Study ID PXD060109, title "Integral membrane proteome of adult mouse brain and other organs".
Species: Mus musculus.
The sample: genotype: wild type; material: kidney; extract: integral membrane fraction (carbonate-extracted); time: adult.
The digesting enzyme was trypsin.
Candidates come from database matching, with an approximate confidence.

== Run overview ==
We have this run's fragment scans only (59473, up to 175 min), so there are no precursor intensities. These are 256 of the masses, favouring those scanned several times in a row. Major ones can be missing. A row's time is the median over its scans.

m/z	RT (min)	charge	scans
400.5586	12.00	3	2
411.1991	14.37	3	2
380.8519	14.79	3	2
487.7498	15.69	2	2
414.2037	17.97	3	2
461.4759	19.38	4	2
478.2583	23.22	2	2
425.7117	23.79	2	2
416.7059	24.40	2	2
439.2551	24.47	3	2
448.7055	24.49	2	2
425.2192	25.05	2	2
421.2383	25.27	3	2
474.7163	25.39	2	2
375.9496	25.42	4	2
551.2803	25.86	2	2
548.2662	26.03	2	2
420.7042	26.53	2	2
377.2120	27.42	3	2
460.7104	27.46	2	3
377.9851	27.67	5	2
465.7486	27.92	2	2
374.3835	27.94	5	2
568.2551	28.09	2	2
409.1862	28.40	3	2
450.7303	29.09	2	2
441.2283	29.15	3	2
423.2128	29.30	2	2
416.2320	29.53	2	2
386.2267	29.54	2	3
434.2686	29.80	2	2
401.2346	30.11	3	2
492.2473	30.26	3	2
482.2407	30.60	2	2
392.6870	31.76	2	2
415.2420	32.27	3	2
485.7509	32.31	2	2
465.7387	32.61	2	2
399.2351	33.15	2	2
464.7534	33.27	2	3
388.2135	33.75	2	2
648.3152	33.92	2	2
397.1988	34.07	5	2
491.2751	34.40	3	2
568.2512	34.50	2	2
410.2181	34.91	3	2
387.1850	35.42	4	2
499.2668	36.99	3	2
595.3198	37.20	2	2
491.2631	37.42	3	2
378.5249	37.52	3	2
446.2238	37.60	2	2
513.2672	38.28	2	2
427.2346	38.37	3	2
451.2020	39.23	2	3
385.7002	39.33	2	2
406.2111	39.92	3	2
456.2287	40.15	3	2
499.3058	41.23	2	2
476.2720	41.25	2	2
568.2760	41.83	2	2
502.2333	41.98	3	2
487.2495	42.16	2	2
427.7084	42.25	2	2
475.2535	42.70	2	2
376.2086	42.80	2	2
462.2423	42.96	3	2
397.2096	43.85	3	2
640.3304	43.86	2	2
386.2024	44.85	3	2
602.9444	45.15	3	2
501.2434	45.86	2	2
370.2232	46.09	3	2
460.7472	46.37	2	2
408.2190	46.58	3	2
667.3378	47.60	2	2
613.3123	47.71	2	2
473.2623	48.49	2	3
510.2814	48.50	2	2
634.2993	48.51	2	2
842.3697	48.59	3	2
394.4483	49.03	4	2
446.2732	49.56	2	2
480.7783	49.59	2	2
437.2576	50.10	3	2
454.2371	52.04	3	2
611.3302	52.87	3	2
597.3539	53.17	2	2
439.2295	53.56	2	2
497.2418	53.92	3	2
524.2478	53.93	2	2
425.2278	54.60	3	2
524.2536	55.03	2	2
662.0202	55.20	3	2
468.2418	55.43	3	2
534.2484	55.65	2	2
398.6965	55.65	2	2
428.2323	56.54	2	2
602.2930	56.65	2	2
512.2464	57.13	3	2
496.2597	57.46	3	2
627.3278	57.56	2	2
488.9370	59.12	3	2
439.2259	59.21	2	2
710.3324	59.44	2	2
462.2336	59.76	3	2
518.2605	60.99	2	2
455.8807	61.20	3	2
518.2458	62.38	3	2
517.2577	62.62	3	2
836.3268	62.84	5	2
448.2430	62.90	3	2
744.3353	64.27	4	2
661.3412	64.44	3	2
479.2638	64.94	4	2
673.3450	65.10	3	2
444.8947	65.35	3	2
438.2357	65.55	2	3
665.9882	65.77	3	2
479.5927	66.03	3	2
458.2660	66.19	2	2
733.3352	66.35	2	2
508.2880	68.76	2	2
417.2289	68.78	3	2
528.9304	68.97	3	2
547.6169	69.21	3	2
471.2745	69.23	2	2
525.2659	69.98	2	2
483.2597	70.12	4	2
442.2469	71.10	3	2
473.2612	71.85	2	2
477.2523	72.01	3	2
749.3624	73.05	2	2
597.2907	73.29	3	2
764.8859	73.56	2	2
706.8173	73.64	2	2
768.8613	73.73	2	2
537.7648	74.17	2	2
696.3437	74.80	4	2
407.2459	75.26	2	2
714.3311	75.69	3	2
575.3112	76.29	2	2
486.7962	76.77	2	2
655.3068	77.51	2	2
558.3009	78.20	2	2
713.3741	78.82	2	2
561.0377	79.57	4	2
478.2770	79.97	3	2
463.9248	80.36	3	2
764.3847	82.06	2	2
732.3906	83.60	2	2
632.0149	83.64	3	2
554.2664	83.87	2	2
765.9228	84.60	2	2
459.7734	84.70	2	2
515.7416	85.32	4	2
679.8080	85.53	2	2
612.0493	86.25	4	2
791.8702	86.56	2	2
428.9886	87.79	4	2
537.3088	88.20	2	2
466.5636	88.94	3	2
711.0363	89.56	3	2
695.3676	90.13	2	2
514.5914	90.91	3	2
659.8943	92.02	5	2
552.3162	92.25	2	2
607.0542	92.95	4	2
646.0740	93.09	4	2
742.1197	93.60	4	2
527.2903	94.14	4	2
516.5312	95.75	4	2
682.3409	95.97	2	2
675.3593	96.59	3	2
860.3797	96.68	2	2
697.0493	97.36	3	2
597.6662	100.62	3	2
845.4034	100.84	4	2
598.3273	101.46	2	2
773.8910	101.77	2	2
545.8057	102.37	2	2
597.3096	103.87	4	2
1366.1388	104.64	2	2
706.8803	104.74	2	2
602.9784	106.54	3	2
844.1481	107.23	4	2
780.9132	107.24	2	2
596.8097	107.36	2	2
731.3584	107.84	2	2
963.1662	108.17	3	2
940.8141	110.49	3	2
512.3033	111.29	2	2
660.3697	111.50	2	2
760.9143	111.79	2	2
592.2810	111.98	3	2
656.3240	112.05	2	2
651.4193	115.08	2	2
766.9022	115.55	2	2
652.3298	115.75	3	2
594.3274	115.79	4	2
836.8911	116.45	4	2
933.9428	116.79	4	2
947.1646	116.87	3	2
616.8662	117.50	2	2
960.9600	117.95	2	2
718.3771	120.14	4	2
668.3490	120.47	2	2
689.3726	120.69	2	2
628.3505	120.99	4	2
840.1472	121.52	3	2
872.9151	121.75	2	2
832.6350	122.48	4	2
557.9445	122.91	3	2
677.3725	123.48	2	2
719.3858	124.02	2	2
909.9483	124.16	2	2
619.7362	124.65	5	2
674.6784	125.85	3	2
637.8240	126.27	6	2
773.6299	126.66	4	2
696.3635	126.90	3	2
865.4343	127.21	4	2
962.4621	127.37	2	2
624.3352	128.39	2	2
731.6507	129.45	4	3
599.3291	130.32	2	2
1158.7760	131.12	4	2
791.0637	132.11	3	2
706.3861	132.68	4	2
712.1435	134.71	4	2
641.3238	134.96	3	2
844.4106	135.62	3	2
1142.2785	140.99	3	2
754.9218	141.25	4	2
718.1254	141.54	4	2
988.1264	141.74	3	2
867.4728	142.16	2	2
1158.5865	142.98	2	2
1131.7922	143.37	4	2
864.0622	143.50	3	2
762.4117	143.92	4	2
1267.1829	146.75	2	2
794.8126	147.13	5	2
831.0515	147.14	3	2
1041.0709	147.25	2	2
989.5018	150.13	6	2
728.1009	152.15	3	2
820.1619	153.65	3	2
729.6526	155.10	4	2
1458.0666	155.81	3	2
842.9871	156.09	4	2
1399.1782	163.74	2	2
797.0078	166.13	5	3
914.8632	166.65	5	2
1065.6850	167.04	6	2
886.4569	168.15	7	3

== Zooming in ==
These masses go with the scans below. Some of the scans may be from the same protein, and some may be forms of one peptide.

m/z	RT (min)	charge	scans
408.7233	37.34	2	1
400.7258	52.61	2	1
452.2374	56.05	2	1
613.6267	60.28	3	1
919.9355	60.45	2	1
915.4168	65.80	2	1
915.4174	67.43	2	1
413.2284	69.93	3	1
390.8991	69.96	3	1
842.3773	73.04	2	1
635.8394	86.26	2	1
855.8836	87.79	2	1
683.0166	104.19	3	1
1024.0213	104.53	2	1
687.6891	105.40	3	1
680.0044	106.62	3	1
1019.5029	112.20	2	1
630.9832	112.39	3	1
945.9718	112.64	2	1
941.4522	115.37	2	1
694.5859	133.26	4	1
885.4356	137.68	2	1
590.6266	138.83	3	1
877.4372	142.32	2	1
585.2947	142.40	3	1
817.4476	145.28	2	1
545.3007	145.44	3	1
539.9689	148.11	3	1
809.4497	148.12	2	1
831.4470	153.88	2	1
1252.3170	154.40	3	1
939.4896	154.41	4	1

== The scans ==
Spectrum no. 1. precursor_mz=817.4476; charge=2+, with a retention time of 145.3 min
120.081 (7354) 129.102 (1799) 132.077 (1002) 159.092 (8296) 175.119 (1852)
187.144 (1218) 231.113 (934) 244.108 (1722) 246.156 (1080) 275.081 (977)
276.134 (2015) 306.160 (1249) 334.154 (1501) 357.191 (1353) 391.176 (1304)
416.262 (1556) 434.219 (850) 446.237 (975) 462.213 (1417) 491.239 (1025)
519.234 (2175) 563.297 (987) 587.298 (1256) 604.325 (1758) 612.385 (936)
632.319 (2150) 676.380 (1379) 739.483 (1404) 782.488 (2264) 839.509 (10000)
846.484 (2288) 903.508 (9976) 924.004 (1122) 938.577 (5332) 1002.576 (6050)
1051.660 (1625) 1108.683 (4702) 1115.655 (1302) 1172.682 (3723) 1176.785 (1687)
Top candidate: GAFWGLVGGLLM(ox)GLAR
Estimated probability: 99%
Protein: Sodium/glucose cotransporter 2 (Slc5a2, Q923I7)
Ion assignments:
839.509 y9-64
903.508 y9
159.092 Imm-W
120.081 Imm-F
1002.576 y10
938.577 y10-64
1108.683 y12-64
1172.682 y12
846.484 y8
782.488 y8-64
519.234 b5
632.319 b6
276.134 b3
175.119 y1
604.325 a6
244.108 WG internal
1051.660 y11-64
416.262 y4
334.154 FW internal
462.213 b4
676.380 y6
357.191 WGL internal
391.176 FWG internal
1115.655 y11
306.160 FW-28 internal
246.156 y2
491.239 a5
563.297 y5
612.385 y6-64
434.219 a4

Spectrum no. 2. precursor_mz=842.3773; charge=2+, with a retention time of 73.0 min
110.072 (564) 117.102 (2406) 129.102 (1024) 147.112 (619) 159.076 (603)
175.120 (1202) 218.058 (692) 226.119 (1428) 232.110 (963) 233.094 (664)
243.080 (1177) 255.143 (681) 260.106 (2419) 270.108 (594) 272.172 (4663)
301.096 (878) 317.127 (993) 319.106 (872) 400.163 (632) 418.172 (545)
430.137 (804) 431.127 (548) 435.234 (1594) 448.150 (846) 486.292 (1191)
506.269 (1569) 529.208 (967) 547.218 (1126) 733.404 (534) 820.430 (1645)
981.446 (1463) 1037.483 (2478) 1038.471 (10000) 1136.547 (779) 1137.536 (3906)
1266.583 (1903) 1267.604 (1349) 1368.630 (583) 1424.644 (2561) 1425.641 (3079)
Top candidate: VC(cam)GTEVGC(cam)SN(deam)IAYPR
Estimated probability: 45%
Protein: Sodium/glucose cotransporter 2 (Slc5a2, Q923I7), if the peptide is right
Ion assignments:
1038.471 y9
272.172 y2
1137.536 y10
1425.641 y13 iso1
1424.644 y13
260.106 b2
1266.583 y11
435.234 y3
506.269 y4
981.446 y8
175.120 y1
547.218 b5
317.127 b3
529.208 b5-18
232.110 a2
301.096 C(cam)GT-18 internal
319.106 C(cam)GT internal
448.150 C(cam)GTE internal
218.058 C(cam)G internal
255.143 y2-17
400.163 b4-18
159.076 GT internal
418.172 b4

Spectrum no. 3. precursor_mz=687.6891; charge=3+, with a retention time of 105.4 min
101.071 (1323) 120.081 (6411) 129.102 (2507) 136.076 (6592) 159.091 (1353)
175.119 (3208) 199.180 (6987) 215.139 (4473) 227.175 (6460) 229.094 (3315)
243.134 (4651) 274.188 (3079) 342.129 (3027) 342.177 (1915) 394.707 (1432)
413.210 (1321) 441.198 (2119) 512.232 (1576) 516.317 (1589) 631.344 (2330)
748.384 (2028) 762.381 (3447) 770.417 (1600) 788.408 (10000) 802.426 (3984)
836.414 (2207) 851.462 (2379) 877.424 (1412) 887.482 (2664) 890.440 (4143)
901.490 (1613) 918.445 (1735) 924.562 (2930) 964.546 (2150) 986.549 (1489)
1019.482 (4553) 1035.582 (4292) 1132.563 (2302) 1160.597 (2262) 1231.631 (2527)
Top candidate: ILYPDEVAC(pam)VVPEVC(cam)KR
Estimated probability: 90%
Protein: Sodium/glucose cotransporter 2 (Slc5a2, Q923I7)
Ion assignments:
788.408 y6
199.180 a2
136.076 Imm-Y
227.175 b2
175.119 y1
342.129 PDE internal
887.482 y7
1231.631 y10
1160.597 y9
836.414 y14^2
441.198 PDEV internal
512.232 PDEVA internal
986.549 y8
394.707 y6^2

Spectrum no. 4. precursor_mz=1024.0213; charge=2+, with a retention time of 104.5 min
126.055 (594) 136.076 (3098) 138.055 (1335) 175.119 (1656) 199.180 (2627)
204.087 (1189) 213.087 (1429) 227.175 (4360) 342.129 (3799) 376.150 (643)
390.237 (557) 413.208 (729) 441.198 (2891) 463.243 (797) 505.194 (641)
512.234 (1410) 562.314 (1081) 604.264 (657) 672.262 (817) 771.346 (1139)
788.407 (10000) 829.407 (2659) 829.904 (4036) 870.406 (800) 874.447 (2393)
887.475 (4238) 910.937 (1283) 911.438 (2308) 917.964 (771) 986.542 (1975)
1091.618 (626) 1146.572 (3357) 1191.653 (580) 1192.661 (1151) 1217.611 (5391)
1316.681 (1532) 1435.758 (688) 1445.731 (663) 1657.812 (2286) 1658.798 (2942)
Relative to scan 3, this peptide measures about 14.02 Da lighter. Shared peaks include that scan's b2, y1, y6, y7 and y8. Moved by the same mass, divided by the ion's charge: that scan's y9 to 1146.572, y10 to 1217.611, y14^2 to 829.407.
Top candidate: ILYPDEVAC(cam)VVPEVC(cam)KR
Estimated probability: 99%
Protein: Sodium/glucose cotransporter 2 (Slc5a2, Q923I7)
Ion assignments:
788.407 y6
1217.611 y10
227.175 b2
887.475 y7
829.904 y14^2 iso1
342.129 PDE internal
1146.572 y9
136.076 Imm-Y
441.198 PDEV internal
829.407 y14^2
199.180 a2
911.438 y15^2 iso1
1657.812 y14
986.542 y8
175.119 y1
1316.681 y11
213.087 PD internal
512.234 PDEVA internal
910.937 y15^2
562.314 y4
672.262 PDEVAC(cam) internal
463.243 y3
1445.731 y12
376.150 YPD internal
505.194 YPDE internal
390.237 b3

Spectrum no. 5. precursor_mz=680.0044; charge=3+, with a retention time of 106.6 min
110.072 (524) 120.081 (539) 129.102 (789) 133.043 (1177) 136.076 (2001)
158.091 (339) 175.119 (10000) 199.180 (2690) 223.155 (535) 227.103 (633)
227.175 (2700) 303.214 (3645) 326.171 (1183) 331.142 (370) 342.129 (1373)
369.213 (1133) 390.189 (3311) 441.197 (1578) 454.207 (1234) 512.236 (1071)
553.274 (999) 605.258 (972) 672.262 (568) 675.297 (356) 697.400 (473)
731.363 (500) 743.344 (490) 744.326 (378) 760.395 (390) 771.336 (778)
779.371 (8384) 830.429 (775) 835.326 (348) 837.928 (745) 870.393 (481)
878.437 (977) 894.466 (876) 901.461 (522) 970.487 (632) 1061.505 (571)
Top candidate: ILYPDEVAC(cam)VVPEVC(triox)KR
Estimated probability: 45%
Protein: Sodium/glucose cotransporter 2 (Slc5a2, Q923I7), if the peptide is right
Ion assignments:
175.119 y1
779.371 y6
303.214 y2
390.189 y6^2
227.175 b2
199.180 a2
136.076 Imm-Y
441.197 PDEV internal
342.129 PDE internal
454.207 y3
326.171 VPE internal
133.043 Imm-C(cam)
512.236 PDEVA internal
553.274 y4
878.437 y7
605.258 PEVC(triox)K internal
830.429 b7
227.103 PE internal
1061.505 b9
672.262 PDEVAC(cam) internal
901.461 b8
731.363 b6
331.142 VAC(cam) internal
158.091 y1-17

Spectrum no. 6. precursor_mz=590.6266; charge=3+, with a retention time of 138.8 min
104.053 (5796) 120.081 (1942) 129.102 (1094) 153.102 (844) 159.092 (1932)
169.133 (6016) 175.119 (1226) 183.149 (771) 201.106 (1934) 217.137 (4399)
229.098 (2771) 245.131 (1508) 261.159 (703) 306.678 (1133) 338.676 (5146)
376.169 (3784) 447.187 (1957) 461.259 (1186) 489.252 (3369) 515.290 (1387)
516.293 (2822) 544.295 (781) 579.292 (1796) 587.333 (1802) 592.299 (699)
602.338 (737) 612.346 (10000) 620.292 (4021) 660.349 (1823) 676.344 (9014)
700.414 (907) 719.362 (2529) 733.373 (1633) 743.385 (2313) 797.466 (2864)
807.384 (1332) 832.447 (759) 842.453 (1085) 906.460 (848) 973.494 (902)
Top candidate: LMPMFLMVMPGM(ox)ISR
Estimated probability: 99%
Protein: Sodium/glucose cotransporter 2 (Slc5a2, Q923I7)
Ion assignments:
612.346 y6-64
676.344 y6
104.053 Imm-M
338.676 y6^2
217.137 a2
620.292 b5
376.169 PMF internal
489.252 PMFL internal
719.362 PMFLMV internal
743.385 y7-64
120.081 Imm-F
579.292 y5
733.373 b6
245.131 b2
515.290 y5-64
807.384 y7
175.119 y1
306.678 y6-64^2
842.453 y8-64
973.494 y9-64
906.460 y8
592.299 a5
Likely co-fragmented peptide: IDIPSFDWPIAPFPR [z=3] - y4 516.293, y5 587.333, y6 700.414, y7 797.466

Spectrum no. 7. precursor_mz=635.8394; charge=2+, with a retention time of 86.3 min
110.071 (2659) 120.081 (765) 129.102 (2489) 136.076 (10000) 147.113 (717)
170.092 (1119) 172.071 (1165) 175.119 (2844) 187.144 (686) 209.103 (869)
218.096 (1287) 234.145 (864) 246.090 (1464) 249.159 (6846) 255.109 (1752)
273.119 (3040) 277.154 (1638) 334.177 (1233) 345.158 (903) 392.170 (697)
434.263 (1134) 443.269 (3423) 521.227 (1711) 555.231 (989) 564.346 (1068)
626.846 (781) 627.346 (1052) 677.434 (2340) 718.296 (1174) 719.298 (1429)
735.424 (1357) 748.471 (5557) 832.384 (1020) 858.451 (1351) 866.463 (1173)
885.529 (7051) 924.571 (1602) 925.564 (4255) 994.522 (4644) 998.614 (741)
Top candidate: YLGAMTSLTVSK
Estimated probability: 99%
Protein: Sodium/glucose cotransporter 2 (Slc5a2, Q923I7)
Ion assignments:
136.076 Imm-Y
249.159 a2
994.522 y10
129.102 y1-18
277.154 b2
735.424 y7
334.177 b3
866.463 y8
434.263 y4
234.145 y2
147.113 y1

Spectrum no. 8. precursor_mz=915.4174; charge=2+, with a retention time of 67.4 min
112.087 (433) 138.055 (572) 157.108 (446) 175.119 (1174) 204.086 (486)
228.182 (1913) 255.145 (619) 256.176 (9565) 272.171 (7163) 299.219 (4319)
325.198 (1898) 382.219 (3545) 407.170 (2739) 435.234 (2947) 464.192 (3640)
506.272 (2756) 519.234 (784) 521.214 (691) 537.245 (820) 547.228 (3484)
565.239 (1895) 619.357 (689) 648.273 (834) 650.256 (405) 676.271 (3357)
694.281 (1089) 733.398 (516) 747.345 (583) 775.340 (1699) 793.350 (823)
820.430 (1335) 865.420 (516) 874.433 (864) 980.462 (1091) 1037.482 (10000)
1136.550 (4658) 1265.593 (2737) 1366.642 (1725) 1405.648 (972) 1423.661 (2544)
Top candidate: RVC(triox)GTEVGC(cam)SNIAYPR
Estimated probability: 90%
Protein: Sodium/glucose cotransporter 2 (Slc5a2, Q923I7)
Ion assignments:
1037.482 y9
256.176 b2
272.171 y2
1136.550 y10
464.192 b4
547.228 b5-18
676.271 b6-18
435.234 y3
506.272 y4
407.170 b3
1265.593 y11
1423.661 y13
228.182 a2
565.239 b5
1366.642 y12
775.340 b7-18
820.430 y7
175.119 y1
980.462 y8
694.281 b6
1405.648 y13-18
793.350 b7
537.245 a5
619.357 y5
255.145 y2-17
733.398 y6
157.108 y1-18
112.087 Imm-R-17

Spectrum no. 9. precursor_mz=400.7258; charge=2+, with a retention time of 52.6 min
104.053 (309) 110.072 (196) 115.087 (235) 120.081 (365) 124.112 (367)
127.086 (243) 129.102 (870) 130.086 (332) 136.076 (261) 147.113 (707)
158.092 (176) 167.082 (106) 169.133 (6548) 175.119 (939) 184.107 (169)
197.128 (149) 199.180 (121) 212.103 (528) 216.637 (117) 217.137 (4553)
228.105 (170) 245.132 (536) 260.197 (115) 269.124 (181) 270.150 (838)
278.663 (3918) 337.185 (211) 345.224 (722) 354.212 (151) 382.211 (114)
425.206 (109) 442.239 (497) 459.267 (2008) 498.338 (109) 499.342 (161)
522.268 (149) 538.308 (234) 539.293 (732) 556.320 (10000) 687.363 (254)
Top candidate: LMPNGLR
Estimated probability: 99%
Protein: Sodium/glucose cotransporter 2 (Slc5a2, Q923I7) (or a close relative)
Ion assignments:
556.320 y5
217.137 a2
278.663 y5^2
459.267 y4
175.119 y1
270.150 y5-17^2
539.293 y5-17
345.224 y3
245.132 b2
212.103 PN internal
442.239 y4-17
104.053 Imm-M
687.363 y6
269.124 PNG internal
158.092 y1-17
184.107 PN-28 internal
382.211 PNGL internal

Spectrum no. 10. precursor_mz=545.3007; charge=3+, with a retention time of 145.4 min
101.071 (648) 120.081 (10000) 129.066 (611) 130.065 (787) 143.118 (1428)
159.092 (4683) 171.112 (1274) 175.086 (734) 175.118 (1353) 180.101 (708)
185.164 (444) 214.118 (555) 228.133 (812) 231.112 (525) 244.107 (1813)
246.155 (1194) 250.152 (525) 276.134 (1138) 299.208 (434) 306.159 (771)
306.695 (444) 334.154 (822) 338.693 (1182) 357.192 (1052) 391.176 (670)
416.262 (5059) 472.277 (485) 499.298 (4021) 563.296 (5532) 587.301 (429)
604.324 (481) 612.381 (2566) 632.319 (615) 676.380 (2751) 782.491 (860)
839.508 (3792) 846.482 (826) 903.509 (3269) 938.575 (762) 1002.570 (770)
Same neutral mass as scan 1, in a different charge state and at about the same time. Shared peaks include that scan's y1, y2, y4, y5, y6, y8, y9 and y10.
Top candidate: GAFWGLVGGLLM(ox)GLAR
Estimated probability: 99%
Protein: Sodium/glucose cotransporter 2 (Slc5a2, Q923I7)
Ion assignments:
120.081 Imm-F
563.296 y5
416.262 y4
159.092 Imm-W
499.298 y5-64
839.508 y9-64
903.509 y9
676.380 y6
612.381 y6-64
244.107 WG internal
143.118 GL-28 internal
175.118 y1
171.112 GL internal
246.155 y2
338.693 y6^2
276.134 b3
357.192 WGL internal
782.491 y8-64
846.482 y8
334.154 FW internal
228.133 GGL internal
306.159 FW-28 internal
1002.570 y10
938.575 y10-64
391.176 FWG internal
101.071 a2
632.319 b6
129.066 b2
214.118 VGG internal
604.324 a6
306.695 y6-64^2

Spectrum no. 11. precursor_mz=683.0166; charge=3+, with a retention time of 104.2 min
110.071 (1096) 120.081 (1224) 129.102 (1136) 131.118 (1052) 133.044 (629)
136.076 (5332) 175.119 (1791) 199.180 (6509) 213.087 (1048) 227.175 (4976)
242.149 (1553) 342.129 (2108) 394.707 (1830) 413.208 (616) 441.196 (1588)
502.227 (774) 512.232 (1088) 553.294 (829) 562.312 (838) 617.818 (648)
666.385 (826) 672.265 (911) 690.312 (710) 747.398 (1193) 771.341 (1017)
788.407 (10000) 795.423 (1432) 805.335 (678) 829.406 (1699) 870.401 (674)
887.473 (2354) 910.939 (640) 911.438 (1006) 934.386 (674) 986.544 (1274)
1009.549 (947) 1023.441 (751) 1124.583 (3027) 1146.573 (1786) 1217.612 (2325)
The same neutral mass as scan 4, in a different charge state and at about the same time. Shared peaks include scan 4's y4, y6, y7, y8, y9, y10, y14^2 and y15^2.
Top candidate: ILYPDEVAC(cam)VVPEVC(cam)KR
Estimated probability: 99%
Protein: Sodium/glucose cotransporter 2 (Slc5a2, Q923I7)
Ion assignments:
788.407 y6
199.180 a2
136.076 Imm-Y
227.175 b2
887.473 y7
1217.612 y10
342.129 PDE internal
394.707 y6^2
175.119 y1
1146.573 y9
829.406 y14^2
441.196 PDEV internal
986.544 y8
512.232 PDEVA internal
213.087 PD internal
911.438 y15^2 iso1
672.265 PDEVAC(cam) internal
562.312 y4
910.939 y15^2
133.044 Imm-C(cam)

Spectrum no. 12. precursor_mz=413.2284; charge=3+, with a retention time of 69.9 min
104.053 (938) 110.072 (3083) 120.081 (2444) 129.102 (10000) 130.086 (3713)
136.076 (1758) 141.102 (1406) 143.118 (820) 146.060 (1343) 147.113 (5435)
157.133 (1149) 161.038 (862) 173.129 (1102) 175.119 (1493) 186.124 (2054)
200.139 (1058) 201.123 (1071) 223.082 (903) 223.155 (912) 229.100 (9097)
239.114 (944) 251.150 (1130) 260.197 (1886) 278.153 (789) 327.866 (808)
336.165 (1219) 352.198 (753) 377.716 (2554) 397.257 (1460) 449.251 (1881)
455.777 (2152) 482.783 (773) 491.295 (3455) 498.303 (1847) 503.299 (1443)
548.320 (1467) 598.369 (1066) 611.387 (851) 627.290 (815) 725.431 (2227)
Top candidate: C(pyrocam)LAGKNLTHIK
Estimated probability: 75%
Protein: Sodium/glucose cotransporter 2 (Slc5a2, Q923I7), if the peptide is right
Ion assignments:
129.102 y1-18
229.100 a2
147.113 y1
130.086 y1-17
491.295 y9^2
110.072 Imm-H
725.431 y6
455.777 y8^2
186.124 GK internal
260.197 y2
498.303 y4
397.257 y3
251.150 HI internal
239.114 TH internal
223.155 HI-28 internal
611.387 y5
627.290 b6
327.866 y9^3
482.783 y9-17^2
352.198 LTH internal

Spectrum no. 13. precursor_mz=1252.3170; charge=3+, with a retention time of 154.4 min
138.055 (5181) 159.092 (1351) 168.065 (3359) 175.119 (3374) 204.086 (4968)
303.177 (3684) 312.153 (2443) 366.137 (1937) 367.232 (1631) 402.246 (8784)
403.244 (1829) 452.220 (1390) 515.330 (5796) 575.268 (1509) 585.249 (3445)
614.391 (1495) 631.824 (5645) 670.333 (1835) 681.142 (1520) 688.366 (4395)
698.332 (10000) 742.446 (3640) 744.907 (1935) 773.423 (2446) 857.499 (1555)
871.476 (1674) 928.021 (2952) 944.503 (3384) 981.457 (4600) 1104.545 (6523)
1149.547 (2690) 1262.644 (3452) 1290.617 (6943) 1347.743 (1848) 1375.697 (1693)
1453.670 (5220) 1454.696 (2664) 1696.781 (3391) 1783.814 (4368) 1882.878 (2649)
Top candidate: DPVTGDLPWPALLLGLTIVSGWYWC(cam)SDQVIVQR
Estimated probability: 98%
Protein: Sodium/glucose cotransporter 2 (Slc5a2, Q923I7)
Ion assignments:
698.332 b7
402.246 y3
1290.617 y10
1104.545 y9
515.330 y4
1453.670 y11
981.457 b9
1783.814 y14
303.177 y2
742.446 y6
1262.644 b12
585.249 b6
1696.781 y13
944.503 y8
175.119 y1
1149.547 b11
1882.878 y15
312.153 b3
670.333 a7
1375.697 b13
857.499 y7
614.391 y5
452.220 b5-18
159.092 Imm-W

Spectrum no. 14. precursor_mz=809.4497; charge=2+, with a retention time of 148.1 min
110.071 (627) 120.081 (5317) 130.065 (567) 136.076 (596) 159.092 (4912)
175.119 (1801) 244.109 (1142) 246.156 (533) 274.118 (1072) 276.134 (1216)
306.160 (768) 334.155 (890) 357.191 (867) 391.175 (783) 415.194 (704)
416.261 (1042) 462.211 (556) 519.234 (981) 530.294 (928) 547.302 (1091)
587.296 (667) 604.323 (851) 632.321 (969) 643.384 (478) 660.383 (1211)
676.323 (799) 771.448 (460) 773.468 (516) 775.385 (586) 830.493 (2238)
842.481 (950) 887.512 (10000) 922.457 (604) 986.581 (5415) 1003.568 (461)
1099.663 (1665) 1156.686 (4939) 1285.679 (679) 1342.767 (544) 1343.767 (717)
Compared with scan 10, this peptide measures about 16.00 Da lighter. The peaks in common include scan 10's b3, b6, y1, y2 and y4. Shifted by that mass: scan 10's y5 to 547.302, y6 to 660.383, y8 to 830.493, y9 to 887.512, y10 to 986.581.
Top candidate: GAFWGLVGGLLMGLAR
Estimated probability: 99%
Protein: Sodium/glucose cotransporter 2 (Slc5a2, Q923I7)
Ion assignments:
887.512 y9
986.581 y10
120.081 Imm-F
1156.686 y12
159.092 Imm-W
830.493 y8
175.119 y1
1099.663 y11
276.134 b3
660.383 y6
244.109 WG internal
547.302 y5
416.261 y4
519.234 b5
632.321 b6
334.155 FW internal
357.191 WGL internal
604.323 a6
391.175 FWG internal
306.160 FW-28 internal
1343.767 y13 iso1
462.211 b4
1342.767 y13
246.156 y2
773.468 y7

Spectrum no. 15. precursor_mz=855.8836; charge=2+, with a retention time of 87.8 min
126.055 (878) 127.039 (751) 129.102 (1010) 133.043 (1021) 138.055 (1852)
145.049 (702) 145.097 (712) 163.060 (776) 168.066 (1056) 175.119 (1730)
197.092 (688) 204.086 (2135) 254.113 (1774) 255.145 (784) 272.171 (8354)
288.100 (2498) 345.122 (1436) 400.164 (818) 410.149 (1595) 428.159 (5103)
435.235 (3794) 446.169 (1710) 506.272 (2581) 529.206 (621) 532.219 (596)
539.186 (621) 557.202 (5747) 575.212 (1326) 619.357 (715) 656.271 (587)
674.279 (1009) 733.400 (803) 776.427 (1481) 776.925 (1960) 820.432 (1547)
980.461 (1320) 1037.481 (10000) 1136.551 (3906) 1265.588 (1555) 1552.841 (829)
Against scan 8, the neutral mass is about 119.07 Da lighter. Recurring here: that scan's y4, y5, y6, y7, y8, y9, y10 and y11. Moved by the same mass: that scan's b3 to 288.100 (b2 here), b4 to 345.122 (b3 here), b5 to 446.169 (b4 here), b6 to 575.212 (b5 here), b7 to 674.279 (b6 here).
Top candidate: (fo)-VC(cam)GTEVGC(cam)SNIAYPR
Estimated probability: 90%
Protein: Sodium/glucose cotransporter 2 (Slc5a2, Q923I7)
Ion assignments:
1037.481 y9
272.171 y2
557.202 b5-18
428.159 b4-18
1136.551 y10
435.235 y3
506.272 y4
288.100 b2
175.119 y1
446.169 b4
1265.588 y11
820.432 y7
345.122 b3
575.212 b5
980.461 y8
133.043 Imm-C(cam)
674.279 b6
733.400 y6
255.145 y2-17
619.357 y5
656.271 b6-18

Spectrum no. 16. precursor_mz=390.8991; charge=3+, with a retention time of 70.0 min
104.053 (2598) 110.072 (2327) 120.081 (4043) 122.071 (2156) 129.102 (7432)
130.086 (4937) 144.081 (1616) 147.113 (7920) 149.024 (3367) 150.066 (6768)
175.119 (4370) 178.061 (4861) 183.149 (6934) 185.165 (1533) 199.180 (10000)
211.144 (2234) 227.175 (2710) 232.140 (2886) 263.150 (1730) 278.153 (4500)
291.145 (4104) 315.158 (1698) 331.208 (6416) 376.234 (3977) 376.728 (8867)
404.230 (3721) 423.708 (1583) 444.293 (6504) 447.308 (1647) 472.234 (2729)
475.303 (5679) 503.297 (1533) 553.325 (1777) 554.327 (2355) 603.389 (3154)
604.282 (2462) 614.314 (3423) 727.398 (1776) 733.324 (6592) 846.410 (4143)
Top candidate: AGDKELLLVGR
Estimated probability: 99%
Protein: Sodium/glucose cotransporter 2 (Slc5a2, Q923I7)
Ion assignments:
444.293 y4
331.208 y3
175.119 y1
614.314 b6
232.140 y2
727.398 b7

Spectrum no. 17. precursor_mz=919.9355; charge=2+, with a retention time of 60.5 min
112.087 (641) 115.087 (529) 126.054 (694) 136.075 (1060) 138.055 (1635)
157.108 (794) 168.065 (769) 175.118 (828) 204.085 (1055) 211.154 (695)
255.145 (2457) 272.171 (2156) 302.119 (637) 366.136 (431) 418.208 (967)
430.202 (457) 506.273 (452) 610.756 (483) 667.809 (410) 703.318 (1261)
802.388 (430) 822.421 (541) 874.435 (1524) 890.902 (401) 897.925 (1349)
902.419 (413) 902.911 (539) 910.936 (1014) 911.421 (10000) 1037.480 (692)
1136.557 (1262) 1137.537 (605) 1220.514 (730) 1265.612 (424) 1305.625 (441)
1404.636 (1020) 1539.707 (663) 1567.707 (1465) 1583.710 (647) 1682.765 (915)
Relative to scan 8, the neutral mass is about 9.04 Da heavier. Recurring here: that scan's y1, y2, y4, y9, y10 and y11. Moved by the same mass: that scan's b6 to 703.318, b7 to 802.388.
Top candidate: RVC(cam)GTEVGC(cam)SNIAYPR
Estimated probability: 99%
Protein: Sodium/glucose cotransporter 2 (Slc5a2, Q923I7)
Ion assignments:
911.421 prec-17^2
255.145 y2-17
272.171 y2
1567.707 b14
1136.557 y10
703.318 b6
136.075 Imm-Y
1404.636 b13
910.936 prec-18^2
418.208 y3-17
1682.765 y15
175.118 y1
157.108 y1-18
1220.514 b11
1037.480 y9
1539.707 a14
1583.710 y14
112.087 Imm-R-17
610.756 b11^2
430.202 b8^2
506.273 y4
802.388 b7
1265.612 y11

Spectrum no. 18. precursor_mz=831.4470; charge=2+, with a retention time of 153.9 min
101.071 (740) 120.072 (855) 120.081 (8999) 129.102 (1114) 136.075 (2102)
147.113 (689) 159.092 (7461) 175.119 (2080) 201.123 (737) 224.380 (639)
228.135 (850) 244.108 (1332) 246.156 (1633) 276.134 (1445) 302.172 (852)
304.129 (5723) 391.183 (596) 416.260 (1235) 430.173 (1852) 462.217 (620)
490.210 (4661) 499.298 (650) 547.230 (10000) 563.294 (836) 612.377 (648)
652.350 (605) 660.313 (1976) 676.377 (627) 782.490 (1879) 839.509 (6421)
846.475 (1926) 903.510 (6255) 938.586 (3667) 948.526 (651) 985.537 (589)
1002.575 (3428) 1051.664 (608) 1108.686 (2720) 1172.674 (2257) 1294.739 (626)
Relative to scan 1, the neutral mass is about 28.00 Da heavier. The peaks in common include scan 1's y1, y2, y4, y5, y6, y9, y10 and y12. Shifted by that mass: scan 1's b3 to 304.129, b4 to 490.210, b5 to 547.230, b6 to 660.313.
Top candidate: (fo)-GAFWGLVGGLLM(ox)GLAR
Estimated probability: 90%
Protein: Sodium/glucose cotransporter 2 (Slc5a2, Q923I7)
Ion assignments:
547.230 b5
120.081 Imm-F
159.092 Imm-W
839.509 y9-64
903.510 y9
304.129 b3
490.210 b4
1002.575 y10
1108.686 y12-64
1172.674 y12
175.119 y1
660.313 b6
782.490 y8-64
246.156 y2
276.134 a3
244.108 WG internal
416.260 y4
228.135 GGL internal
563.294 y5
499.298 y5-64
676.377 y6
1051.664 y11-64
985.537 y10-17

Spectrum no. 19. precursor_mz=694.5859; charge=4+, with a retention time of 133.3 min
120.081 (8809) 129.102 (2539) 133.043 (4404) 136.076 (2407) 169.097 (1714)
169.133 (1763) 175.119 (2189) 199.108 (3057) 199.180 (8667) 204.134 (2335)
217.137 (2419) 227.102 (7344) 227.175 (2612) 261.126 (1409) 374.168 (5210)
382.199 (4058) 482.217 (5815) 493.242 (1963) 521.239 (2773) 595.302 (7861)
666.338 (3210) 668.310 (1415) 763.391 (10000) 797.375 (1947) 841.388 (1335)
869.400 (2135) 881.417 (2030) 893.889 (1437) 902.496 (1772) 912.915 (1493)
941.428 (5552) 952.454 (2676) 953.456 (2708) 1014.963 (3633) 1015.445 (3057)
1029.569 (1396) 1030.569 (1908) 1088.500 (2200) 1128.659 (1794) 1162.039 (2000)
Top candidate: LIPEFFFGSGSC(cam)VRPSAC(cam)PALFC(cam)R
Estimated probability: 99%
Protein: Sodium/glucose cotransporter 2 (Slc5a2, Q923I7)
Ion assignments:
763.391 y6
120.081 Imm-F
199.180 a2
595.302 y4
227.102 PE internal
482.217 y3
941.428 y17^2
374.168 PEF internal
133.043 Imm-C(cam)
382.199 y6^2
1014.963 y18^2
666.338 y5
199.108 PE-28 internal
521.239 PEFF internal
227.175 b2
1088.500 y19^2
175.119 y1
869.400 y15^2
1162.039 y20^2
797.375 y13^2
169.097 PA internal
912.915 y16^2
668.310 PEFFF internal

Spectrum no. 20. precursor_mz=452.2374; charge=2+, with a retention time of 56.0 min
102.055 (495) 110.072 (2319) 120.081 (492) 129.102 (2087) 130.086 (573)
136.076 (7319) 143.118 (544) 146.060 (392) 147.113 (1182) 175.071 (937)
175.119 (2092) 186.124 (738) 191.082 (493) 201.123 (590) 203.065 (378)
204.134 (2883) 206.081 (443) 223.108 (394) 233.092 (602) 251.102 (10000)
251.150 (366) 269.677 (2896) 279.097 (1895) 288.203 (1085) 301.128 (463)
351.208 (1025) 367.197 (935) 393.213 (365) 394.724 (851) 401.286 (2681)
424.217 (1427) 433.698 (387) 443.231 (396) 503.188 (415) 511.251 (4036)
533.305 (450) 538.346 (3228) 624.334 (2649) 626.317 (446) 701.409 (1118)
Top candidate: DSYHLLR
Estimated probability: 99%
Protein: Sodium/glucose cotransporter 2 (Slc5a2, Q923I7)
Ion assignments:
251.102 SY internal
136.076 Imm-Y
538.346 y4
269.677 y4^2
401.286 y3
110.072 Imm-H
175.119 y1
701.409 y5
288.203 y2
351.208 y5^2
175.071 a2
394.724 y6^2
233.092 SY-18 internal
301.128 YH internal
503.188 b4
443.231 prec-18^2
223.108 SY-28 internal
203.065 b2
251.150 HL internal

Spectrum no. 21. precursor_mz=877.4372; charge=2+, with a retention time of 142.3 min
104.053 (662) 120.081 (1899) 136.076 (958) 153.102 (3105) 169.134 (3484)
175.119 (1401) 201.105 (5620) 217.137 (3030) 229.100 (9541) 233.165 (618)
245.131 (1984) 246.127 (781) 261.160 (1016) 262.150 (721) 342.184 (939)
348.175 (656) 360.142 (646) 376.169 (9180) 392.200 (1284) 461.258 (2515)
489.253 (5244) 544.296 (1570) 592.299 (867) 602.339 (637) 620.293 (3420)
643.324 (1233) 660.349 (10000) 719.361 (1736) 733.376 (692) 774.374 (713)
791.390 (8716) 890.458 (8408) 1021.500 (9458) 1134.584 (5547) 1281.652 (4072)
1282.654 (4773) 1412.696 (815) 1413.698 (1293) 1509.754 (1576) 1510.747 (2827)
Against scan 6, this peptide measures about 16.00 Da lighter. The peaks in common include that scan's b2, b5, b6 and y1. Shifted by that mass: that scan's y6 to 660.349, y7 to 791.390, y8 to 890.458.
Top candidate: LMPMFLMVMPGMISR
Estimated probability: 99%
Protein: Sodium/glucose cotransporter 2 (Slc5a2, Q923I7)
Ion assignments:
660.349 y6
229.100 MP internal
1021.500 y9
376.169 PMF internal
791.390 y7
890.458 y8
201.105 MP-28 internal
1134.584 y10
489.253 y4-17
1282.654 y11 iso1
1281.652 y11
620.293 b5
217.137 a2
1510.747 y13 iso1
245.131 b2
120.081 Imm-F
719.361 PMFLMV internal
1509.754 y13
175.119 y1
1413.698 y12 iso1
392.200 MFL internal
643.324 y6-17
261.160 FL internal
342.184 b3
592.299 a5
1412.696 y12
262.150 y2
733.376 b6
104.053 Imm-M
360.142 MPM internal
233.165 FL-28 internal

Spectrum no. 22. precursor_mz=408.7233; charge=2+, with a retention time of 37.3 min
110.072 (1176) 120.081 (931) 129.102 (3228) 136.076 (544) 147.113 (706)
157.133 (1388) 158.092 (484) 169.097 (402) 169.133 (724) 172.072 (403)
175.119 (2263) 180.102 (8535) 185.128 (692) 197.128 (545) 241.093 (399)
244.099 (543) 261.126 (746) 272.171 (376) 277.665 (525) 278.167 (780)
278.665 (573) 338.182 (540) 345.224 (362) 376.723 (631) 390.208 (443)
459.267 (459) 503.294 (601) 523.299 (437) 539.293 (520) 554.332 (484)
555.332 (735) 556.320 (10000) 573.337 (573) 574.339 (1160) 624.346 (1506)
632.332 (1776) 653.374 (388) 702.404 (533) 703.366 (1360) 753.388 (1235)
Relative to scan 9, the neutral mass is about 16.00 Da heavier. Shared peaks include that scan's y1, y3, y4, y5 and y5^2. Moved by the same mass: scan 9's b2 to 261.126.
Top candidate: LM(ox)PNGLR
Estimated probability: 99%
Protein: Sodium/glucose cotransporter 2 (Slc5a2, Q923I7) (or a close relative)
Ion assignments:
556.320 y5
175.119 y1
261.126 b2
376.723 prec-64^2
278.665 y5^2
197.128 b2-64
539.293 y5-17
158.092 y1-17
459.267 y4
345.224 y3

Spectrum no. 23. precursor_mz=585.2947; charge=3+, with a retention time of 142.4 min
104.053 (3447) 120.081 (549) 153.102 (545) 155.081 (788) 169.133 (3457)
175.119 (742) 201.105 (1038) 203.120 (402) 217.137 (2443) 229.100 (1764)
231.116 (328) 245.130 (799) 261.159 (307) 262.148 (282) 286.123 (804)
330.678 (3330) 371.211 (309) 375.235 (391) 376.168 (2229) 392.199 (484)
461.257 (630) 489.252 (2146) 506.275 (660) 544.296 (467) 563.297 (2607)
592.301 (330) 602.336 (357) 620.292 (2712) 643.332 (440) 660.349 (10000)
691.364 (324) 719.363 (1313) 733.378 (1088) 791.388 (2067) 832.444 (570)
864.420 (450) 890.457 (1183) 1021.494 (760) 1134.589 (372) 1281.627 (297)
Same neutral mass as scan 21, at another charge and at about the same time. Recurring here: that scan's b6, y1, y2, y6, y7, y8, y9 and y10.
Top candidate: LMPMFLMVMPGMISR
Estimated probability: 99%
Protein: Sodium/glucose cotransporter 2 (Slc5a2, Q923I7)
Ion assignments:
660.349 y6
104.053 Imm-M
330.678 y6^2
620.292 b5
563.297 y5
217.137 a2
376.168 PMF internal
489.252 y4-17
791.388 y7
229.100 MP internal
719.363 PMFLMV internal
890.457 y8
733.378 b6
201.105 MP-28 internal
286.123 MPG internal
245.130 b2
155.081 PG internal
1021.494 y9
175.119 y1
506.275 y4
120.081 Imm-F
392.199 MFL internal
864.420 b7
203.120 MV-28 internal
375.235 y3
1134.589 y10
592.301 a5
231.116 MV internal
261.159 FL internal
262.148 y2

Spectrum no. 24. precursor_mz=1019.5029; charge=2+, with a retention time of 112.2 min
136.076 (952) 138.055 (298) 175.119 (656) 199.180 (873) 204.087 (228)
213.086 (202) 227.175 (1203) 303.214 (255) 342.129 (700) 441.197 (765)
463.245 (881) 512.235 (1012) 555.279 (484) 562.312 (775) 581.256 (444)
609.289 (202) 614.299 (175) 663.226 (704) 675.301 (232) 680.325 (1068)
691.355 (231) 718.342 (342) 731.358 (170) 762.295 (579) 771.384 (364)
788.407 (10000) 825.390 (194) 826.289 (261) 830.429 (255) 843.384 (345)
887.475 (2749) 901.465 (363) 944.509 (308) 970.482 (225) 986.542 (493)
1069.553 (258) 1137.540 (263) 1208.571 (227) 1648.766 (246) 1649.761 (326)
Against scan 11, this peptide measures about 9.04 Da lighter. The peaks in common include that scan's b2, y1, y4, y6, y7 and y8. Moved by the same mass: that scan's y9 to 1137.540, y10 to 1208.571.
Top candidate: ILYPDEVAC(triox)VVPEVC(cam)KR
Estimated probability: 90%
Protein: Sodium/glucose cotransporter 2 (Slc5a2, Q923I7)
Ion assignments:
788.407 y6
887.475 y7
227.175 b2
512.235 PDEVA internal
136.076 Imm-Y
463.245 y3
199.180 a2
562.312 y4
441.197 PDEV internal
663.226 PDEVAC(triox) internal
342.129 PDE internal
175.119 y1
986.542 y8
771.384 y6-17
901.465 b8
1649.761 y14 iso1
1137.540 y9
830.429 b7
303.214 y2
1648.766 y14
691.355 y5
1208.571 y10
213.086 PD internal
614.299 PEVC(cam)K internal
731.358 b6

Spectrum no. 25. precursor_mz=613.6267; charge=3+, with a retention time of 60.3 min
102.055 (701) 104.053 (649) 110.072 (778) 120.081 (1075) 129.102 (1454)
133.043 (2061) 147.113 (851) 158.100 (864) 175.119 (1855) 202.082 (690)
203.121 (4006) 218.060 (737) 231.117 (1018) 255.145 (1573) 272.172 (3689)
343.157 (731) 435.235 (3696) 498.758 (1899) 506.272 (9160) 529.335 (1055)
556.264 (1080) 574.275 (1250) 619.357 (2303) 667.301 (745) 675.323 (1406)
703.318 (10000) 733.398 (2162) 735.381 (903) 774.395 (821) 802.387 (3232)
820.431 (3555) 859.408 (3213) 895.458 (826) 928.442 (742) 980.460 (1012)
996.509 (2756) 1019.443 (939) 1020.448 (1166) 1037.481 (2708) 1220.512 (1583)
Same neutral mass as scan 17, at another charge and at about the same time. Shared peaks include that scan's b6, b7, b11, y1, y2, y4 and y9.
Top candidate: RVC(cam)GTEVGC(cam)SNIAYPR
Estimated probability: 99%
Protein: Sodium/glucose cotransporter 2 (Slc5a2, Q923I7)
Ion assignments:
703.318 b6
506.272 y4
435.235 y3
272.172 y2
820.431 y7
802.387 b7
859.408 b8
1037.481 y9
619.357 y5
733.398 y6
133.043 Imm-C(cam)
175.119 y1
1220.512 b11
255.145 y2-17
675.323 a6
574.275 b5
1020.448 y9-17
556.264 b5-18
120.081 b2-17^2
980.460 y8
1019.443 b9
774.395 a7
667.301 b12^2
218.060 C(cam)G internal
343.157 b6-18^2
102.055 Imm-E
202.082 SN internal

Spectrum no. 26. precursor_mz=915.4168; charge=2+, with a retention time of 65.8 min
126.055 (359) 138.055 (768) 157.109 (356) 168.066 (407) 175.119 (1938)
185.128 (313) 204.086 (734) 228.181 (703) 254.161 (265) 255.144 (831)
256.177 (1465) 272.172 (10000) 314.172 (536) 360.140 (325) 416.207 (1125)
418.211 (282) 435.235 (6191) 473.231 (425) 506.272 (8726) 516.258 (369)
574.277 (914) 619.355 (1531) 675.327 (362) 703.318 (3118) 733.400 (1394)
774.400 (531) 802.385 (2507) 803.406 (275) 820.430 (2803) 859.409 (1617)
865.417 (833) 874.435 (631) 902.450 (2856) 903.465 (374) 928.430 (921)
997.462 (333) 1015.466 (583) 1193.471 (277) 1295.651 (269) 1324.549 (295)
Same precursor as scan 8, but 2 min earlier. A modification may sit on another residue here, which would move the fragments between the two sites. The peaks in common include scan 8's b2, y1, y2, y3, y4, y5, y6 and y7.
Top candidate: RVC(cam)GTEVGC(triox)SNIAYPR
Estimated probability: 90%
Protein: Sodium/glucose cotransporter 2 (Slc5a2, Q923I7)
Ion assignments:
272.172 y2
506.272 y4
435.235 y3
703.318 b6
820.430 y7
802.385 b7
175.119 y1
859.409 b8
619.355 y5
256.177 b2
733.400 y6
416.207 b3
574.277 b5
255.144 y2-17
228.181 a2
473.231 b4
675.327 a6
157.109 y1-18
185.128 IA internal
1324.549 b12
418.211 y3-17
1193.471 b11-18
803.406 y7-17
254.161 y2-18

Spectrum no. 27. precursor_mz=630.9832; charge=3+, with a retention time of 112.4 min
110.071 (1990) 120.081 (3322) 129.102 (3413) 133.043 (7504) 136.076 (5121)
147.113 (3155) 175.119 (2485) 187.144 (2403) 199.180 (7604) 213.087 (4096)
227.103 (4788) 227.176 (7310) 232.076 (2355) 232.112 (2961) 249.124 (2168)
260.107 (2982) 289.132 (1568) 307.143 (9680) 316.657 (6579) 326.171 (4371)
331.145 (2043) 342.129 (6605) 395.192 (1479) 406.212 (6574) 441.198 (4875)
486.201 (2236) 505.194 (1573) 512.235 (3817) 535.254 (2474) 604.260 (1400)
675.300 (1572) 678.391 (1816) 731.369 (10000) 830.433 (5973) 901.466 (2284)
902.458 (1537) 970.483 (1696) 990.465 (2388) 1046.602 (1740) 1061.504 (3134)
Relative to scan 11, the neutral mass is about 156.10 Da lighter. Shared peaks include that scan's b2. Moved by the same mass, divided by the ion's charge: scan 11's y4 to 406.212 (y3 here), y6^2 to 316.657 (y5^2 here).
Top candidate: ILYPDEVAC(cam)VVPEVC(cam)K
Estimated probability: 99%
Protein: Sodium/glucose cotransporter 2 (Slc5a2, Q923I7)
Ion assignments:
307.143 y2
199.180 a2
133.043 Imm-C(cam)
227.176 b2
342.129 PDE internal
316.657 y5^2
406.212 y3
830.433 b7
136.076 Imm-Y
441.198 PDEV internal
227.103 PE internal
326.171 VPE internal
213.087 PD internal
512.235 PDEVA internal
129.102 y1-18
147.113 y1
1061.504 b9
260.107 C(cam)V internal
232.112 C(cam)V-28 internal
535.254 y4
232.076 AC(cam) internal
901.466 b8
486.201 PEVC(cam) internal
331.145 VAC(cam) internal
505.194 YPDE internal
289.132 y2-18

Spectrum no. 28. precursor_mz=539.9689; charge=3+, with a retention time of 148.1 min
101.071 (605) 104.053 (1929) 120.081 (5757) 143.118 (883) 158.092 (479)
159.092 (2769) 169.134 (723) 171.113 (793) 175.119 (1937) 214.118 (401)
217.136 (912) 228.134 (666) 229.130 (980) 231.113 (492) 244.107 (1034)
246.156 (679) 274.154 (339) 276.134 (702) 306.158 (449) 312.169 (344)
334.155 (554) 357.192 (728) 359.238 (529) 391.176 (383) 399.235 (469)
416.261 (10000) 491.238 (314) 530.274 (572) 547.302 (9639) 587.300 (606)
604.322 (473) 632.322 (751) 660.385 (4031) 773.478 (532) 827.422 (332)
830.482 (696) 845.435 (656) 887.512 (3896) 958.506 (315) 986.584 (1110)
The same neutral mass as scan 14, at another charge and at about the same time. Shared peaks include scan 14's y2, y4, y5, y6, y7, y8, y9 and y10.
Top candidate: GAFWGLVGGLLMGLAR
Estimated probability: 99%
Protein: Sodium/glucose cotransporter 2 (Slc5a2, Q923I7)
Ion assignments:
416.261 y4
547.302 y5
120.081 Imm-F
660.385 y6
887.512 y9
159.092 Imm-W
175.119 y1
104.053 Imm-M
986.584 y10
244.107 WG internal
229.130 y2-17
143.118 GL-28 internal
171.113 GL internal
632.322 b6
357.192 WGL internal
276.134 b3
830.482 y8
246.156 y2
228.134 GGL internal
845.435 b9
101.071 a2
530.274 y5-17
334.155 FW internal
773.478 y7
359.238 y3
158.092 y1-17
604.322 a6
399.235 y4-17
306.158 FW-28 internal
214.118 VGG internal
391.176 FWG internal
274.154 y5^2
827.422 b9-18
958.506 b10

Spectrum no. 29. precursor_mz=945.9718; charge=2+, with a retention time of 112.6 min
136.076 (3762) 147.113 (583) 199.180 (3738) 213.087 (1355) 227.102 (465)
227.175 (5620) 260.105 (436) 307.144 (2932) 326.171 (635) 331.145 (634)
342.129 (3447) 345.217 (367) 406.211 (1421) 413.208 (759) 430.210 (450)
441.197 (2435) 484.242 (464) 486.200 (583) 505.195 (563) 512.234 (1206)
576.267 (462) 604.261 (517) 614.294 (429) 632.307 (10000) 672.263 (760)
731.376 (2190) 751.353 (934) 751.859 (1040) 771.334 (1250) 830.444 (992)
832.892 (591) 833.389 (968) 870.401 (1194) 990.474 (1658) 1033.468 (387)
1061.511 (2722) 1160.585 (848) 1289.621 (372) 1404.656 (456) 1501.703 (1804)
The same neutral mass as scan 27, in a different charge state and at about the same time. Shared peaks include scan 27's b2, b9, y1, y2 and y3.
Top candidate: ILYPDEVAC(cam)VVPEVC(cam)K
Estimated probability: 99%
Protein: Sodium/glucose cotransporter 2 (Slc5a2, Q923I7)
Ion assignments:
632.307 y5
227.175 b2
136.076 Imm-Y
199.180 a2
342.129 PDE internal
307.144 y2
1061.511 b9
441.197 PDEV internal
731.376 y6
1501.703 y13
990.474 y8
406.211 y3
213.087 PD internal
512.234 PDEVA internal
751.859 y13^2 iso1
833.389 y14^2 iso1
751.353 y13^2
672.263 PDEVAC(cam) internal
326.171 VPE internal
331.145 VAC(cam) internal
832.892 y14^2
486.200 PEVC(cam) internal
147.113 y1
505.195 YPDE internal
227.102 PE internal
1404.656 y12
430.210 VAC(cam)V internal
260.105 C(cam)V internal
614.294 y5-18
1289.621 y11

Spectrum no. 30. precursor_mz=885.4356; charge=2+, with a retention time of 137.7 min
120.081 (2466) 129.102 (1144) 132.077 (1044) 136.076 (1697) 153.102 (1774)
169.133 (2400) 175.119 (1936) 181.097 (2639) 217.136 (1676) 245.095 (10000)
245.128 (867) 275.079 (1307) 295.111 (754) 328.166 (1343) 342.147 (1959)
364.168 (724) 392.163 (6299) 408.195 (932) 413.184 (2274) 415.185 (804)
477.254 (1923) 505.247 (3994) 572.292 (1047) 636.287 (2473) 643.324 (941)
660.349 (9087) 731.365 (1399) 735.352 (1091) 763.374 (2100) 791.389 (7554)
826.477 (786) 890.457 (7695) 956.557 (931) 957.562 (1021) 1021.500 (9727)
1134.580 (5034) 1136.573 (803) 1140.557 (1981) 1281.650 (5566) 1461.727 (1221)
Compared with scan 23, the neutral mass is about 15.99 Da heavier. The peaks in common include scan 23's y1, y6, y7, y8, y9 and y10. Shifted by that mass: scan 23's b5 to 636.287.
Top candidate: LMPM(ox)FLMVMPGMISR
Estimated probability: 99%
Protein: Sodium/glucose cotransporter 2 (Slc5a2, Q923I7)
Ion assignments:
245.095 PM(ox) internal
1021.500 y9
660.349 y6
890.457 y8
791.389 y7
392.163 PM(ox)F internal
1281.650 y11
1134.580 y10
505.247 PM(ox)FL internal
636.287 b5
120.081 Imm-F
763.374 y13^2
175.119 y1
217.136 a2
731.365 b6-18
328.166 VMP internal
735.352 PM(ox)FLMV internal
572.292 b5-64
643.324 y6-17
408.195 M(ox)FL internal
295.111 M(ox)F internal

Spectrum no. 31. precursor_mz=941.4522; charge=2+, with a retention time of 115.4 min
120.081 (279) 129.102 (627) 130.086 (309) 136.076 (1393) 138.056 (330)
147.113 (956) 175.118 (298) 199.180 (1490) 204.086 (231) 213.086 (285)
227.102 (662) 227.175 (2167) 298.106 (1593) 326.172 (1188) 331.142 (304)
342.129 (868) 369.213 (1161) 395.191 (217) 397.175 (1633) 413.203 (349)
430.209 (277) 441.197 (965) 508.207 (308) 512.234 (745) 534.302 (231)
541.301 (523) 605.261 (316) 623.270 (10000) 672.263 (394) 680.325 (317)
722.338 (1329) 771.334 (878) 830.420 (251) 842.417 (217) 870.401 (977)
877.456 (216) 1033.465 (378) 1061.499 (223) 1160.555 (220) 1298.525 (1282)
Compared with scan 27, the neutral mass is about 9.04 Da lighter. The peaks in common include scan 27's b2, b9 and y1. Moved by the same mass: scan 27's y2 to 298.106, y3 to 397.175.
Top candidate: ILYPDEVAC(cam)VVPEVC(triox)K
Estimated probability: 90%
Protein: Sodium/glucose cotransporter 2 (Slc5a2, Q923I7)
Ion assignments:
623.270 y5
227.175 b2
397.175 y3
298.106 y2
199.180 a2
136.076 Imm-Y
722.338 y6
326.172 VPE internal
441.197 PDEV internal
147.113 y1
342.129 PDE internal
512.234 PDEVA internal
227.102 PE internal
129.102 y1-18
672.263 PDEVAC(cam) internal
605.261 y5-18
130.086 y1-17
508.207 y4-18
331.142 VAC(cam) internal
213.086 PD internal
430.209 VAC(cam)V internal
1061.499 b9
1160.555 b10

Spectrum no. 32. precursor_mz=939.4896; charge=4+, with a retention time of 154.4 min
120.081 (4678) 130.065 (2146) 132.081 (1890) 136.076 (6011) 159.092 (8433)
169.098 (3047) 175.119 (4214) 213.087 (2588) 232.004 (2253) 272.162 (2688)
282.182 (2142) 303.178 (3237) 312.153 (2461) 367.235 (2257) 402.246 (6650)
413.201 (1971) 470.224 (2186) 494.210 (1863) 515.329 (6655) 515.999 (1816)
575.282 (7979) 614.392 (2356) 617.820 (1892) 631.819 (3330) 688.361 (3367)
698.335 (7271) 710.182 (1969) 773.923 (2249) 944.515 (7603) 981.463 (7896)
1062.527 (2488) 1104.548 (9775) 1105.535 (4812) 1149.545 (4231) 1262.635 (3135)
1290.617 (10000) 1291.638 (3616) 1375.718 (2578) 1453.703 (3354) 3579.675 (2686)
Same neutral mass as scan 13, in a different charge state and at about the same time. The peaks in common include scan 13's y1, y2, y3, y4, y5, y8, y9 and y10.
Top candidate: DPVTGDLPWPALLLGLTIVSGWYWC(cam)SDQVIVQR
Estimated probability: 98%
Protein: Sodium/glucose cotransporter 2 (Slc5a2, Q923I7)
Ion assignments:
1290.617 y10
1104.548 y9
159.092 Imm-W
981.463 b9
944.515 y8
698.335 b7
515.329 y4
402.246 y3
136.076 Imm-Y
1105.535 y18^2
1149.545 b11
175.119 y1
1453.703 y11
303.178 y2
1262.635 b12
169.098 PA internal
272.162 GLT internal
213.087 b2
1375.718 b13
312.153 b3
614.392 y5
470.224 b5
282.182 PAL internal
413.201 b4

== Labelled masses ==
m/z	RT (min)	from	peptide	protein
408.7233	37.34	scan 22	LM(ox)PNGLR	Slc5a2 (or a close relative)
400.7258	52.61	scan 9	LMPNGLR	Slc5a2 (or a close relative)
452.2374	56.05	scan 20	DSYHLLR	Slc5a2
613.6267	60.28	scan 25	RVC(cam)GTEVGC(cam)SNIAYPR	Slc5a2
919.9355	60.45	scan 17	RVC(cam)GTEVGC(cam)SNIAYPR	Slc5a2
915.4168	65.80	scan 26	RVC(cam)GTEVGC(triox)SNIAYPR	Slc5a2
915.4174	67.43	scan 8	RVC(triox)GTEVGC(cam)SNIAYPR	Slc5a2
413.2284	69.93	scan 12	C(pyrocam)LAGKNLTHIK (uncertain)	Slc5a2, if the peptide is right
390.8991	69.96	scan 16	AGDKELLLVGR	Slc5a2
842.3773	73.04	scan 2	VC(cam)GTEVGC(cam)SN(deam)IAYPR (only a guess)	Slc5a2, if the peptide is right
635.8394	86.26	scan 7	YLGAMTSLTVSK	Slc5a2
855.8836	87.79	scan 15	(fo)-VC(cam)GTEVGC(cam)SNIAYPR	Slc5a2
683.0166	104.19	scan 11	ILYPDEVAC(cam)VVPEVC(cam)KR	Slc5a2
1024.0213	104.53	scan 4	ILYPDEVAC(cam)VVPEVC(cam)KR	Slc5a2
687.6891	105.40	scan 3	ILYPDEVAC(pam)VVPEVC(cam)KR	Slc5a2
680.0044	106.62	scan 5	ILYPDEVAC(cam)VVPEVC(triox)KR (only a guess)	Slc5a2, if the peptide is right
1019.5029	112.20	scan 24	ILYPDEVAC(triox)VVPEVC(cam)KR	Slc5a2
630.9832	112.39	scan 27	ILYPDEVAC(cam)VVPEVC(cam)K	Slc5a2
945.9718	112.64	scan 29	ILYPDEVAC(cam)VVPEVC(cam)K	Slc5a2
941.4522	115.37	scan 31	ILYPDEVAC(cam)VVPEVC(triox)K	Slc5a2
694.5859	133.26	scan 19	LIPEFFFGSGSC(cam)VRPSAC(cam)PALFC(cam)R	Slc5a2
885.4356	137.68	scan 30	LMPM(ox)FLMVMPGMISR	Slc5a2
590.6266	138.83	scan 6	LMPMFLMVMPGM(ox)ISR	Slc5a2
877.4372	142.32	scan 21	LMPMFLMVMPGMISR	Slc5a2
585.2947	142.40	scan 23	LMPMFLMVMPGMISR	Slc5a2
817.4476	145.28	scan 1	GAFWGLVGGLLM(ox)GLAR	Slc5a2
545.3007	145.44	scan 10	GAFWGLVGGLLM(ox)GLAR	Slc5a2
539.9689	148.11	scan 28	GAFWGLVGGLLMGLAR	Slc5a2
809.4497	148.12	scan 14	GAFWGLVGGLLMGLAR	Slc5a2
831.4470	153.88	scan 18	(fo)-GAFWGLVGGLLM(ox)GLAR	Slc5a2
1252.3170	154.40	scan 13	DPVTGDLPWPALLLGLTIVSGWYWC(cam)SDQVIVQR	Slc5a2
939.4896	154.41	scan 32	DPVTGDLPWPALLLGLTIVSGWYWC(cam)SDQVIVQR	Slc5a2

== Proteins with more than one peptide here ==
- Scans 1, 3, 4, 6, 7, 8, 9, 10, 11, 13, 14, 15, 16, 17, 18, 19, 20, 21, 22, 23, 24, 25, 26, 27, 28, 29, 30, 31 and 32: 12 peptides of Sodium/glucose cotransporter 2 (Slc5a2, Q923I7). These scans cover residues 231-242, 259-298, 320-366, 371-377, 415-425 and 482-521 of its 670 residues. 1 of the peptides could also come from a close relative. Scans 2, 5 and 12 may belong here too.